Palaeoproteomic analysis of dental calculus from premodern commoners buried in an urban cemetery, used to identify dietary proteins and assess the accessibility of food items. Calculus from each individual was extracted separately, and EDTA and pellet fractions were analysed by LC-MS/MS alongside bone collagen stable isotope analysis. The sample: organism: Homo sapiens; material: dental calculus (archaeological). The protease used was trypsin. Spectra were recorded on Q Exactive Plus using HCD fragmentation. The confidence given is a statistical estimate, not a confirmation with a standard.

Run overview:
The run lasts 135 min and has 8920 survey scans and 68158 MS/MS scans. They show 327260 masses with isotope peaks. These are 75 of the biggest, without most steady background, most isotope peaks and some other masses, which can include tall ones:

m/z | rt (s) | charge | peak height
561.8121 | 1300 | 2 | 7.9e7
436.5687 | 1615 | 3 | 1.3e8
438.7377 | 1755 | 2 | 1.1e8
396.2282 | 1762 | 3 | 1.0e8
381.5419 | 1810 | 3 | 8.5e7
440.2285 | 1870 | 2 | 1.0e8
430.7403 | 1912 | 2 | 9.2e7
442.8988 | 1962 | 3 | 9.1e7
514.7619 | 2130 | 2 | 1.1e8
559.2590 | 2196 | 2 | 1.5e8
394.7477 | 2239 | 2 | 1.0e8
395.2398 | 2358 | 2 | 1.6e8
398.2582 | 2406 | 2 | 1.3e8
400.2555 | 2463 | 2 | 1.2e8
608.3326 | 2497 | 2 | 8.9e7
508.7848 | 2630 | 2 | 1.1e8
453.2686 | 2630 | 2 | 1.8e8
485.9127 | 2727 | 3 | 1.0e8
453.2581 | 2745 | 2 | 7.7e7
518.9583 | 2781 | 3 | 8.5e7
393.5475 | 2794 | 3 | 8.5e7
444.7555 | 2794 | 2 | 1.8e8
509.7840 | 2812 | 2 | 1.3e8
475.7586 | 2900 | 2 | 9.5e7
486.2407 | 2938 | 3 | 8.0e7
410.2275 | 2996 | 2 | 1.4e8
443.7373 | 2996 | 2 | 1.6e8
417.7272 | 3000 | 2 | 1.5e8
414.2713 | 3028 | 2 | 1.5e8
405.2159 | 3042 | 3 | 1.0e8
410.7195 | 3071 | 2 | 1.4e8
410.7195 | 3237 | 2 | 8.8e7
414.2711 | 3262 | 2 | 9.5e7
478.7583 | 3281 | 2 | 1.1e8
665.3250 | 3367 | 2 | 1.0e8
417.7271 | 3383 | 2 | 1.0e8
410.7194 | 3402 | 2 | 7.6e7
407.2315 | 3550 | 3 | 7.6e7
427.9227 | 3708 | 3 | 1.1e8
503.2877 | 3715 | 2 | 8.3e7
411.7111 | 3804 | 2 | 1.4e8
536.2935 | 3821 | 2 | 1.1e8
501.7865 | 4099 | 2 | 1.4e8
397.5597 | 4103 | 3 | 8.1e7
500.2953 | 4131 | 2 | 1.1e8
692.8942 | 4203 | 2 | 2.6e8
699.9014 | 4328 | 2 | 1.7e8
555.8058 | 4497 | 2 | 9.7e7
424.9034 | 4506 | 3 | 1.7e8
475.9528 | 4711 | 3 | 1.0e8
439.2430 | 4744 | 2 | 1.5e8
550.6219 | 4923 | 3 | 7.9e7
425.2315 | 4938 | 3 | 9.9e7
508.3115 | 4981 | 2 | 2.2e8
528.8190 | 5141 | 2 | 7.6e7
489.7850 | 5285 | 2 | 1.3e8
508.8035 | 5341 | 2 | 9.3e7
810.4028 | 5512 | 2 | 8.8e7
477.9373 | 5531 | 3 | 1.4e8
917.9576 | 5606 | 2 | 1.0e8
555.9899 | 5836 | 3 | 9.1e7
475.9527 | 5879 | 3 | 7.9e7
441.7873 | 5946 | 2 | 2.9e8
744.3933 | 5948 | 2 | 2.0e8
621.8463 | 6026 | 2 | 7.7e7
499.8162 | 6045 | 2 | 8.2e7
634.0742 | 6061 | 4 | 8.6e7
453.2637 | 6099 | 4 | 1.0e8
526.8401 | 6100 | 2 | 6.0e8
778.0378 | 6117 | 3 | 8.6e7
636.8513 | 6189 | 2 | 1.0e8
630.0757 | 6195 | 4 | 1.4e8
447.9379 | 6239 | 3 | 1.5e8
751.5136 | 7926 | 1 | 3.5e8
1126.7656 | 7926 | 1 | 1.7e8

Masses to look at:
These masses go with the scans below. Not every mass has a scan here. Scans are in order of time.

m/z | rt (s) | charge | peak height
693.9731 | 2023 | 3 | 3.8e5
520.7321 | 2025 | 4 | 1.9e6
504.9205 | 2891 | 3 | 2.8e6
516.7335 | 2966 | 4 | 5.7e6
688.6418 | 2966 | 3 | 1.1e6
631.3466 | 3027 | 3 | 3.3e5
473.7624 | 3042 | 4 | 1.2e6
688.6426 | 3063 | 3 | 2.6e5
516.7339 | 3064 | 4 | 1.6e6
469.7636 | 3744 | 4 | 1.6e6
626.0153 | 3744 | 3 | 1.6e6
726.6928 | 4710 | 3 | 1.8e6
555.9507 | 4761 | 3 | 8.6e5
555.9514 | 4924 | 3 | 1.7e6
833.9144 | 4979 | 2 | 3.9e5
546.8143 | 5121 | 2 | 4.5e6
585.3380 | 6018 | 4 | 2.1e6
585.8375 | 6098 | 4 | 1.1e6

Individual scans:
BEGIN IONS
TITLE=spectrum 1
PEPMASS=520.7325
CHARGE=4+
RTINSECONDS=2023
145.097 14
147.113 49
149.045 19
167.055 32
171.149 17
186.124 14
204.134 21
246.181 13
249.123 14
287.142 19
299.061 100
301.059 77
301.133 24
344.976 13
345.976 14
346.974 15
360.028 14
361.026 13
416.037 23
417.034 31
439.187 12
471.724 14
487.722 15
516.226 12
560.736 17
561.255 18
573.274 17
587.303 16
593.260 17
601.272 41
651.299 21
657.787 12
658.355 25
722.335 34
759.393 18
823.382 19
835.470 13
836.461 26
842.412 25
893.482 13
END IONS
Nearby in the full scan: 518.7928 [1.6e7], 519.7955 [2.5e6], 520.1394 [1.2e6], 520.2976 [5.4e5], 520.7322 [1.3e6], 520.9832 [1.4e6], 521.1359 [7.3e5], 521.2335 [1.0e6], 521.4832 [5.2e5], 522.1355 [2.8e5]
Fragment annotation: 147.113 y1 +K, 246.181 y2 +V, 651.299 y5 +EEM(+15.99), 722.335 y6 +A, 823.382 y7 +T, 601.272 b5, 439.187 b7++ +FE, 560.736 b10++ +GGE, 587.303 y5-CH4SO, 471.724 y8-H2O++, 593.260 y11-H2O++, 657.787 y12-H2O++, 573.274 a5, 516.226 precursor-H2O++++
Rank 1: DGKYHFEGGEHTAEEM(+15.99)VK
Probability correct: 0.90
Also possible: -

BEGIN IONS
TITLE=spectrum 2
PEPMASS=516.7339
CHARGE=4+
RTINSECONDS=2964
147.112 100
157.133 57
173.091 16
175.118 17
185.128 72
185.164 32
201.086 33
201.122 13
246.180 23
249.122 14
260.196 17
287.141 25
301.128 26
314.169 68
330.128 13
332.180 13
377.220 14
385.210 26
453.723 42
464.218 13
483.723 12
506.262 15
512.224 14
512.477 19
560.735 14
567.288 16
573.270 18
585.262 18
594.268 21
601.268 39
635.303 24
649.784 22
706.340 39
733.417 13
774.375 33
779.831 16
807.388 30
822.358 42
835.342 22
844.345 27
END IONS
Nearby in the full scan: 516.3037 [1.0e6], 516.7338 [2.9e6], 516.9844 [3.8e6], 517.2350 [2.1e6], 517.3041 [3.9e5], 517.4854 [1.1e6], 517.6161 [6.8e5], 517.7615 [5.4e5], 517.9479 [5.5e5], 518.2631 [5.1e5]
Against scan 1, this peptide measures about 15.99 Da lighter. The peaks in common include that scan's b5, b10++, y1 and y2. Shifted by that mass: scan 1's y5 to 635.303, y6 to 706.340, y7 to 807.388.
Fragment annotation: 147.112 y1 +K, 246.180 y2 +V, 377.220 y3 +M, 506.262 y4 +E, 635.303 y5 +E, 706.340 y6 +A, 807.388 y7 +T, 594.268 y11++, 601.268 b5, 560.735 b10++, 779.831 b14++, 844.345 b15++ +E, 585.262 y11-H2O++, 649.784 y12-H2O++, 835.342 b15-H2O++, 512.224 precursor-H2O++++, 512.477 precursor-NH3++++, 173.091 TA internal, 201.086 AE internal, 301.128 YH internal, 330.128 AEE internal
Rank 1: DGKYHFEGGEHTAEEMVK
Probability correct: 0.99
Also possible: -

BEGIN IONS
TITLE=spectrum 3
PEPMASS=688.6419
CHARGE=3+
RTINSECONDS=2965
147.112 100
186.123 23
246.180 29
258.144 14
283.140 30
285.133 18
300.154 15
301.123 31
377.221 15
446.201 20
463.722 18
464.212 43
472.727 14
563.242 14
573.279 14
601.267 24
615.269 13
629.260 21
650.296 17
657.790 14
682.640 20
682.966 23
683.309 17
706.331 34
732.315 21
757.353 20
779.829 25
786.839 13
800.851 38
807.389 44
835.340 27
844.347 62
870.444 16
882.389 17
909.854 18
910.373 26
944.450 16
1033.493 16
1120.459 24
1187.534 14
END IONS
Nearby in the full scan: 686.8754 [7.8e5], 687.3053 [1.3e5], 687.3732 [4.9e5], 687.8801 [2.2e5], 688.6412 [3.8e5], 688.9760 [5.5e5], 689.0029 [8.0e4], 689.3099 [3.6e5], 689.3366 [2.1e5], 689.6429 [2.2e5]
Same neutral mass as scan 2, in a different charge state and at about the same time. Shared peaks include scan 2's b5, b14++, b15++, y1, y2, y3, y6 and y7.
Fragment annotation: 147.112 y1 +K, 246.180 y2 +V, 377.221 y3 +M, 706.331 y6 +AEE, 807.389 y7 +T, 944.450 y8 +H, 472.727 y8++, 1187.534 y11 +GGE, 732.315 y13++ +FE, 800.851 y14++ +H, 882.389 y15++ +Y, 650.296 y17+++ +GK, 464.212 b4, 601.267 b5 +H, 1120.459 b10, 629.260 b11++ +H, 779.829 b14++ +TAE, 844.347 b15++ +E, 463.722 y8-H2O++, 283.140 b3-H2O, 446.201 b4-H2O, 835.340 b15-H2O++, 573.279 a5, 682.640 precursor-H2O+++, 682.966 precursor-NH3+++, 186.123 GK internal, 285.133 HF internal
Rank 1: DGKYHFEGGEHTAEEMVK
Probability correct: 0.99
Also possible: -

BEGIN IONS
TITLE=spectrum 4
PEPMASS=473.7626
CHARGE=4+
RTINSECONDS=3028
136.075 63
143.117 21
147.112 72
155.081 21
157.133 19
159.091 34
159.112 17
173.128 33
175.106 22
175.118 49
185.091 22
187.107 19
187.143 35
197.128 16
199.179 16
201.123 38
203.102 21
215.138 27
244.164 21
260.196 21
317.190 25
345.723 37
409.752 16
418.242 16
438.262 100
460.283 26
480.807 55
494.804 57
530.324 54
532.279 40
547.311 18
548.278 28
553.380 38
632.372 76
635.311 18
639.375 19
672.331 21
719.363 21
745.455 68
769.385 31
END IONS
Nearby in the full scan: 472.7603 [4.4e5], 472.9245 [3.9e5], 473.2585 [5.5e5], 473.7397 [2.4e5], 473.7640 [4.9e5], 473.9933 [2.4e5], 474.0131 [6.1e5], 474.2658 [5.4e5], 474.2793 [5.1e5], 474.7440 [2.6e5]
Fragment annotation: 175.118 y1 +R, 317.190 y3 +AA, 418.242 y4 +T, 532.279 y5 +N, 553.380 b5, 345.723 b6++ +H, 409.752 b8++ +AG, 438.262 b9++ +G, 494.804 b10++ +L, 530.324 b11++ +A
Rank 1: RVAIIHAGGLAPGM(+15.99)NTAAR
Probability correct: 0.98
Also possible: -

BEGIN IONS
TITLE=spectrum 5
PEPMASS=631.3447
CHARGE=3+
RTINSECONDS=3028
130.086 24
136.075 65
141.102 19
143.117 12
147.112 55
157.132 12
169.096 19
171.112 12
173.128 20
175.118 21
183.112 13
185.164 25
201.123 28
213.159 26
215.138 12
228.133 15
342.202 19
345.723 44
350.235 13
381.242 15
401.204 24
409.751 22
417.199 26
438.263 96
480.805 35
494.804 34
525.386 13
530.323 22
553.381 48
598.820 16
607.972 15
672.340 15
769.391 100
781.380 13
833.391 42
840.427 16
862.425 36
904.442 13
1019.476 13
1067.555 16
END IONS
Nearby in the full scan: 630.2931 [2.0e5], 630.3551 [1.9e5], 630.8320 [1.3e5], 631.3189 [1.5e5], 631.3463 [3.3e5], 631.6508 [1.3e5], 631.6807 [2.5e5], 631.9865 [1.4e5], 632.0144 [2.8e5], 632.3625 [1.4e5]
Same neutral mass as scan 4, at another charge and at about the same time. The peaks in common include that scan's b5, b6++, b8++, b9++, b10++, b11++ and y1.
Fragment annotation: 175.118 y1 +R, 833.391 y8, 417.199 y8++, 553.381 b5, 345.723 b6++ +H, 381.242 b7++ +A, 409.751 b8++ +G, 438.263 b9++ +G, 494.804 b10++ +L, 530.323 b11++ +A, 672.340 y7-CH4SO, 769.391 y8-CH4SO, 840.427 y9-CH4SO, 1067.555 y12-CH4SO, 525.386 a5, 228.133 GGL internal
Rank 1: RVAIIHAGGLAPGM(+15.99)NTAAR
Probability correct: 0.90
Also possible: -

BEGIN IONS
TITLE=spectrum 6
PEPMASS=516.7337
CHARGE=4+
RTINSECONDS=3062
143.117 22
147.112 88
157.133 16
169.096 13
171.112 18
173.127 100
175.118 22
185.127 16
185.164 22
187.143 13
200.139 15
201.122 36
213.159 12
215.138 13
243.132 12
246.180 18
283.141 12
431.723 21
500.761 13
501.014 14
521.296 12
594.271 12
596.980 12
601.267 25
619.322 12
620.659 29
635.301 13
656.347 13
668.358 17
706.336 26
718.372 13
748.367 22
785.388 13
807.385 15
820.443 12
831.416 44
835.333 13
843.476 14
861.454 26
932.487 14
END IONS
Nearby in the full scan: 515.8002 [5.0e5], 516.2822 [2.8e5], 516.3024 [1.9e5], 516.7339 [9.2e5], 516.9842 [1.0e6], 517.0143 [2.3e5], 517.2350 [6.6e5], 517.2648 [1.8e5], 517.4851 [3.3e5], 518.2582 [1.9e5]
The same precursor as scan 2, but 2 min later. The peaks in common include scan 2's b5, y1, y2, y5, y6, y7 and y11++.
Fragment annotation: 147.112 y1 +K, 246.180 y2 +V, 635.301 y5 +EEM, 706.336 y6 +A, 807.385 y7 +T, 594.271 y11++, 601.267 b5, 283.141 b3-H2O, 835.333 b15-H2O++
Rank 1: DGKYHFEGGEHTAEEMVK
Probability correct: 0.90
Also possible: -

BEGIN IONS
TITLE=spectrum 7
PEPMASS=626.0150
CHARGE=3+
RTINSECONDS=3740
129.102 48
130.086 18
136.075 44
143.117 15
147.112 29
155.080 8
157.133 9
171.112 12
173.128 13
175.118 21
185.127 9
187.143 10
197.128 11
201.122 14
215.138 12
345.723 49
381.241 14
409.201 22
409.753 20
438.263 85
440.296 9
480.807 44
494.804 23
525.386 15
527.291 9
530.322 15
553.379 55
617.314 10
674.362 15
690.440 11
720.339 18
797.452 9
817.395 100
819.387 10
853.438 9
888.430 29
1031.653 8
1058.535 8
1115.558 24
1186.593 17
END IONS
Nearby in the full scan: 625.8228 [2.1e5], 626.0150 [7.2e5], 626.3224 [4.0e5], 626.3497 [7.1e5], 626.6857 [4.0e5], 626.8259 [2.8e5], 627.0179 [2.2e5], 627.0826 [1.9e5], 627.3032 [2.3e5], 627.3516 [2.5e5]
Against scan 5, the neutral mass is about 15.99 Da lighter. Recurring here: that scan's b5, b6++, b7++, b8++, b9++, b10++, b11++ and y1. Shifted by that mass, divided by the ion's charge: scan 5's y8 to 817.395, y8++ to 409.201.
Fragment annotation: 175.118 y1 +R, 720.339 y7, 817.395 y8 +P, 409.201 y8++, 888.430 y9 +A, 1058.535 y11 +GL, 1115.558 y12 +G, 1186.593 y13 +A, 440.296 b4, 553.379 b5 +I, 690.440 b6 +H, 345.723 b6++, 381.241 b7++ +A, 409.753 b8++ +G, 438.263 b9++ +G, 494.804 b10++ +L, 530.322 b11++ +A, 525.386 a5, 143.117 VA-CO internal, 155.080 PG internal, 157.133 AI-CO internal, 171.112 VA internal, 185.127 AI internal
Rank 1: RVAIIHAGGLAPGMNTAAR
Probability correct: 0.99
Also possible: -

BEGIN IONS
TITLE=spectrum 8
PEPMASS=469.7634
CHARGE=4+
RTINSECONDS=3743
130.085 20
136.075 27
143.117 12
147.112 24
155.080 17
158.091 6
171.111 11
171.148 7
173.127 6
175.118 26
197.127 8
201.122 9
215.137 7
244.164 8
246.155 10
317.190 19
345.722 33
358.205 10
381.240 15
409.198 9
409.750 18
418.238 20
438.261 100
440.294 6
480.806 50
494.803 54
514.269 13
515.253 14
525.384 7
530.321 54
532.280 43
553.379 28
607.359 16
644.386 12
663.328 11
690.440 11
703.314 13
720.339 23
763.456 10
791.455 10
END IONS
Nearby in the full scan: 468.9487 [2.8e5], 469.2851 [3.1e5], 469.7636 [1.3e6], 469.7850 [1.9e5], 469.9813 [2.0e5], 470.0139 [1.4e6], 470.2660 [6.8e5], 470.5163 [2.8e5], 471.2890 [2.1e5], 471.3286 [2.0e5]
Same neutral mass as scan 7, at another charge and at about the same time. Recurring here: that scan's b7++, b8++, b9++, b10++, b11++, y1, y7 and y8++.
Fragment annotation: 175.118 y1 +R, 246.155 y2 +A, 317.190 y3 +A, 418.238 y4 +T, 532.280 y5 +N, 720.339 y7 +GM, 409.198 y8++ +P, 440.294 b4, 553.379 b5 +I, 690.440 b6 +H, 345.722 b6++, 381.240 b7++ +A, 409.750 b8++ +G, 438.261 b9++ +G, 494.803 b10++ +L, 530.321 b11++ +A, 607.359 b13++ +PG, 158.091 y1-NH3, 514.269 y5-H2O, 515.253 y5-NH3, 703.314 y7-NH3, 525.384 a5, 143.117 VA-CO internal, 155.080 PG internal, 171.111 VA internal
Rank 1: RVAIIHAGGLAPGMNTAAR
Probability correct: 0.99
Also possible: -

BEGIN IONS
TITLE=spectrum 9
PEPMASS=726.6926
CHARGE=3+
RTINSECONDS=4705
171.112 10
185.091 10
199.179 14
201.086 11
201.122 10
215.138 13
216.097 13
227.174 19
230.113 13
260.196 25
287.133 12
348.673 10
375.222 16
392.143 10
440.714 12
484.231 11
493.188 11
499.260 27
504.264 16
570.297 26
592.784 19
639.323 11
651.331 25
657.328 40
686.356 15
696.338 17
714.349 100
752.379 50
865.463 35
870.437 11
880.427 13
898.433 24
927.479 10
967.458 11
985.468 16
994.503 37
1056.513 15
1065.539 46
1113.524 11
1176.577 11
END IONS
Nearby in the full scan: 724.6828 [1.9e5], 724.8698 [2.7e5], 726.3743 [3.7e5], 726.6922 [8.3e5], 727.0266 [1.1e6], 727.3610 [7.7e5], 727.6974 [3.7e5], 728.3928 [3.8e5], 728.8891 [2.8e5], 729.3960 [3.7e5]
Fragment annotation: 260.196 y2 +LK, 375.222 y3 +D, 504.264 y4 +E, 651.331 y5 +F, 752.379 y6 +T, 865.463 y7 +I, 994.503 y8 +E, 1065.539 y9 +A, 499.260 b5, 570.297 b6 +A, 657.328 b7 +S, 714.349 b8 +G, 898.433 b10 +PS, 985.468 b11 +S, 1113.524 b12 +Q, 592.784 b13++ +A, 1176.577 y10-NH3, 639.323 b7-H2O, 696.338 b8-H2O, 348.673 b8-H2O++, 880.427 b10-H2O, 440.714 b10-H2O++, 967.458 b11-H2O, 484.231 b11-H2O++, 686.356 a8, 870.437 a10, 185.091 PS internal, 201.086 AE internal, 215.138 IT internal, 216.097 SQ internal, 287.133 SQA internal, 392.143 FED internal, 493.188 TFED internal
Rank 1: RAAAEASGPSSQAEITFEDLK
Probability correct: 0.99
Also possible: -

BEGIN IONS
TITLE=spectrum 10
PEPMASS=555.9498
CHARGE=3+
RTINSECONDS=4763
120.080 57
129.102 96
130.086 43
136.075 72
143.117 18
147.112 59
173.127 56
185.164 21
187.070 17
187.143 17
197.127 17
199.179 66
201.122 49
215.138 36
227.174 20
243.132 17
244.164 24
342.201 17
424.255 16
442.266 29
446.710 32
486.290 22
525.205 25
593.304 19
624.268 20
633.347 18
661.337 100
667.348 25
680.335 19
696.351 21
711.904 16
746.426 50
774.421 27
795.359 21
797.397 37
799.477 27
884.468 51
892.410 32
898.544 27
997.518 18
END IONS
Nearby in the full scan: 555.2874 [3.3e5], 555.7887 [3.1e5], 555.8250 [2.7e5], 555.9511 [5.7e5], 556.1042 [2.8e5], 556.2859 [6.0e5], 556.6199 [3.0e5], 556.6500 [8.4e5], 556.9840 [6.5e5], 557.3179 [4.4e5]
Fragment annotation: 147.112 y1 +K, 593.304 y4 +PWY, 680.335 y5 +S, 795.359 y6 +D, 892.410 y7 +P, 446.710 y7++, 661.337 b6, 774.421 b7 +L, 129.102 y1-H2O, 130.086 y1-NH3, 120.080 b2-NH3++, 633.347 a6, 746.426 a7, 136.075 immonium Y
Rank 1: RVNYAGLPDSPWYK
Probability correct: 0.90
Also possible: -

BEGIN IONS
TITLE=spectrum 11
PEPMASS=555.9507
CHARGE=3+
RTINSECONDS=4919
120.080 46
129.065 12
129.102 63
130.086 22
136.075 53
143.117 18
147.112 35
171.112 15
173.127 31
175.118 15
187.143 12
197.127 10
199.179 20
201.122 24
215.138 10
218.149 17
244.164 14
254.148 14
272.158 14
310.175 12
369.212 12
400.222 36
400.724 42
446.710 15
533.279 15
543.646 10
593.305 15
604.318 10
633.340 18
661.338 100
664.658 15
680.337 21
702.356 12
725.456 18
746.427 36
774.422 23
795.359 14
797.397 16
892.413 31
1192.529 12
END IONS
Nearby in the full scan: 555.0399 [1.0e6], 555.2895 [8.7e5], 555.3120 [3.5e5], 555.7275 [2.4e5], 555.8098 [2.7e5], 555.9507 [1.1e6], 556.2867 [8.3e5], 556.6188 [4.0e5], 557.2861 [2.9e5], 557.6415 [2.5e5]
Same precursor as scan 10, but 3 min later. The peaks in common include that scan's b6, b7, y1, y4, y5, y6, y7 and y7++.
Fragment annotation: 147.112 y1 +K, 310.175 y2 +Y, 593.305 y4 +PW, 680.337 y5 +S, 795.359 y6 +D, 892.413 y7 +P, 446.710 y7++, 533.279 b4, 604.318 b5 +A, 661.338 b6 +G, 774.422 b7 +L, 129.102 y1-H2O, 130.086 y1-NH3, 120.080 b2-NH3++, 633.340 a6, 746.427 a7, 129.065 AG internal, 143.117 GL-CO internal, 171.112 GL internal, 136.075 immonium Y
Rank 1: RVNYAGLPDSPWYK
Probability correct: 0.99
Also possible: -

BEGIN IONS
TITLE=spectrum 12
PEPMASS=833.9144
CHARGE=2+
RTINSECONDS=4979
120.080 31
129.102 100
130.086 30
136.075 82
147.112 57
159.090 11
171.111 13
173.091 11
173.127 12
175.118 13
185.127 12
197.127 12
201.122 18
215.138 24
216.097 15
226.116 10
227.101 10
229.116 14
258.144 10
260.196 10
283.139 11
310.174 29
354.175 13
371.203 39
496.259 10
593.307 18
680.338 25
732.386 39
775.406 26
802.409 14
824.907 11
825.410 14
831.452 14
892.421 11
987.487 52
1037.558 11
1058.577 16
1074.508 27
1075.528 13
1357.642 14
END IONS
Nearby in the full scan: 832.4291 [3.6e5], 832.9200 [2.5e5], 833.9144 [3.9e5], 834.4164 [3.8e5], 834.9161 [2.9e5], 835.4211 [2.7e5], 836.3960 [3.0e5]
Against scan 11, this peptide measures about 0.98 Da heavier. The peaks in common include that scan's y1, y2, y4, y5 and y7. Moved by the same mass: scan 11's b7 to 775.406.
Fragment annotation: 147.112 y1 +K, 310.174 y2 +Y, 496.259 y3 +W, 593.307 y4 +P, 680.338 y5 +S, 892.421 y7 +PD, 371.203 b3 +RVN(+0.98), 775.406 b7, 987.487 b9 +PD, 1074.508 b10 +S, 1357.642 b12 +PW, 129.102 y1-H2O, 130.086 y1-NH3, 354.175 b3-NH3, 824.907 precursor-H2O++, 171.111 GL internal, 136.075 immonium Y, 159.090 immonium W, 825.410 precursor-H2O++ isotope
Rank 1: RVN(+0.98)YAGLPDSPWYK
Probability correct: 0.98
Also possible: -

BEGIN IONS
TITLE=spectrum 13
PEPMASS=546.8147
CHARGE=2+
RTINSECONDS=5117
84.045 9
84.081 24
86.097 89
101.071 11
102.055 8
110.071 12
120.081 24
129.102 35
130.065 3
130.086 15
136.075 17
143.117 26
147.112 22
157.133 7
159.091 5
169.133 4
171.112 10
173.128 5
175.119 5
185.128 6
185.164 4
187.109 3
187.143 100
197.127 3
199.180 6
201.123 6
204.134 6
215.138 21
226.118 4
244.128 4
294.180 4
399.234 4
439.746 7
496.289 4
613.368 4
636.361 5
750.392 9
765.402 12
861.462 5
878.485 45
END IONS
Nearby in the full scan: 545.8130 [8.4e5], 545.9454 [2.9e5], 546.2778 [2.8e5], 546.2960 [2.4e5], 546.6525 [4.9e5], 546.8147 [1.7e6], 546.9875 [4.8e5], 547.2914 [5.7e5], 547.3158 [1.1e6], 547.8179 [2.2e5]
Fragment annotation: 147.112 y1 +K, 294.180 y2 +F, 636.361 y4 +RW, 765.402 y5 +E, 878.485 y6 +L, 439.746 y6++, 496.289 y7++ +I, 215.138 b2 +TI, 613.368 b5 +LER, 129.102 y1-H2O, 130.086 y1-NH3, 861.462 y6-NH3, 197.127 b2-H2O, 187.143 a2, 399.234 LER internal, 84.045 immonium E-H2O, 84.081 immonium K-NH3, 86.097 immonium L/I, 102.055 immonium E, 120.081 immonium F, 159.091 immonium W
Rank 1: TILERWFK
Probability correct: 0.99
Also possible: -

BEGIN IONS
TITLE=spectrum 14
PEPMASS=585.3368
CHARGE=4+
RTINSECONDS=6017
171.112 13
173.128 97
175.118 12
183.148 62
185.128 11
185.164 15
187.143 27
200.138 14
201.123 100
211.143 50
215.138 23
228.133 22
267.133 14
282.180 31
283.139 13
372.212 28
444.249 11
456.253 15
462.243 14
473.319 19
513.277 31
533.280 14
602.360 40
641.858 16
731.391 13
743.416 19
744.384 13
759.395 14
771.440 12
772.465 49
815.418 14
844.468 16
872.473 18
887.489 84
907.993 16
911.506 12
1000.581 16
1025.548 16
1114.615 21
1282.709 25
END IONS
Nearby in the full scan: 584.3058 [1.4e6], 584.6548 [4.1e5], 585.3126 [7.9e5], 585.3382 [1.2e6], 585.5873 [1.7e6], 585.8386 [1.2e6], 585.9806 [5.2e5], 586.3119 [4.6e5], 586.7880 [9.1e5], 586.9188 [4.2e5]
Fragment annotation: 473.319 y4, 602.360 y5 +E, 772.465 y7 +GI, 887.489 y8 +D, 444.249 y8++, 1000.581 y9 +I, 1114.615 y10 +N, 372.212 y10+++, 1282.709 y12 +PA, 641.858 y12++, 872.473 y16++, 907.993 y17++ +A, 201.123 b2 +SL, 173.128 a2, 171.112 GI internal, 183.148 IP-CO internal, 185.128 LA internal, 200.138 NI-CO internal, 211.143 IP internal, 228.133 NI internal, 282.180 PLA internal, 283.139 NPA internal, 456.253 EVAR internal, 462.243 PLHN internal
Rank 1: SLIPLAPLHNPANIDGIEVARK
Probability correct: 0.90
Also possible: -

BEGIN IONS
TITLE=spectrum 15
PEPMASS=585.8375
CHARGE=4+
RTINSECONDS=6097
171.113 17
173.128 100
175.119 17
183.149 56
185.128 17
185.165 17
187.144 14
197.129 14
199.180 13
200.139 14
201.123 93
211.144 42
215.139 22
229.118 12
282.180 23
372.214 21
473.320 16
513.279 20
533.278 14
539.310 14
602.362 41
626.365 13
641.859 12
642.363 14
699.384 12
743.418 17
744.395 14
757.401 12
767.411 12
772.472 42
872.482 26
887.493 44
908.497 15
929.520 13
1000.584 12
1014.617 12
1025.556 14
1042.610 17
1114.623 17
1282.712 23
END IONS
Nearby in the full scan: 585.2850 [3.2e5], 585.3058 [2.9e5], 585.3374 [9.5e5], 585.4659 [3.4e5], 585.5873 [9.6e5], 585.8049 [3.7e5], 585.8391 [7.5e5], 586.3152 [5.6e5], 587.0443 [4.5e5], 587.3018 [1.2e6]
Fragment annotation: 473.320 y4, 602.362 y5 +E, 772.472 y7 +GI, 887.493 y8 +D, 1000.584 y9 +I, 1114.623 y10 +N, 372.214 y10+++, 1282.712 y12 +PA, 641.859 y12++, 767.411 y14++ +HN, 872.482 y16++ +PL, 201.123 b2 +SL, 173.128 a2, 171.113 GI internal, 183.149 IP-CO internal, 185.128 LA internal, 211.144 IP internal, 229.118 ID internal, 282.180 PLA internal, 642.363 y12++ isotope
Rank 1: SLIPLAPLHNPANIDGIEVARK isolated at M+2
Probability correct: 0.90
Also possible: -

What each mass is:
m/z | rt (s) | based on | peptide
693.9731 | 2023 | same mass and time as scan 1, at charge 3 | DGKYHFEGGEHTAEEM(+15.99)VK
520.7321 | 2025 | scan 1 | DGKYHFEGGEHTAEEM(+15.99)VK
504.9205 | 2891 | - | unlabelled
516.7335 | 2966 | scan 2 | DGKYHFEGGEHTAEEMVK
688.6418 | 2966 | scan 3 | DGKYHFEGGEHTAEEMVK
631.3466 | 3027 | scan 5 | RVAIIHAGGLAPGM(+15.99)NTAAR
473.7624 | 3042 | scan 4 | RVAIIHAGGLAPGM(+15.99)NTAAR
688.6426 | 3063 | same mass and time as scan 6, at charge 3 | DGKYHFEGGEHTAEEMVK
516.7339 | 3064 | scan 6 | DGKYHFEGGEHTAEEMVK
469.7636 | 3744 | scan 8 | RVAIIHAGGLAPGMNTAAR
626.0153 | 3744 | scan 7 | RVAIIHAGGLAPGMNTAAR
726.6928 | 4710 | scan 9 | RAAAEASGPSSQAEITFEDLK
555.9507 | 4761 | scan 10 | RVNYAGLPDSPWYK
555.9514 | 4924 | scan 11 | RVNYAGLPDSPWYK
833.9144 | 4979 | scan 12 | RVN(+0.98)YAGLPDSPWYK
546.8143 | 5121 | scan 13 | TILERWFK
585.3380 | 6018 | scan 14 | SLIPLAPLHNPANIDGIEVARK
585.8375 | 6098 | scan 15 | SLIPLAPLHNPANIDGIEVARK isolated at M+2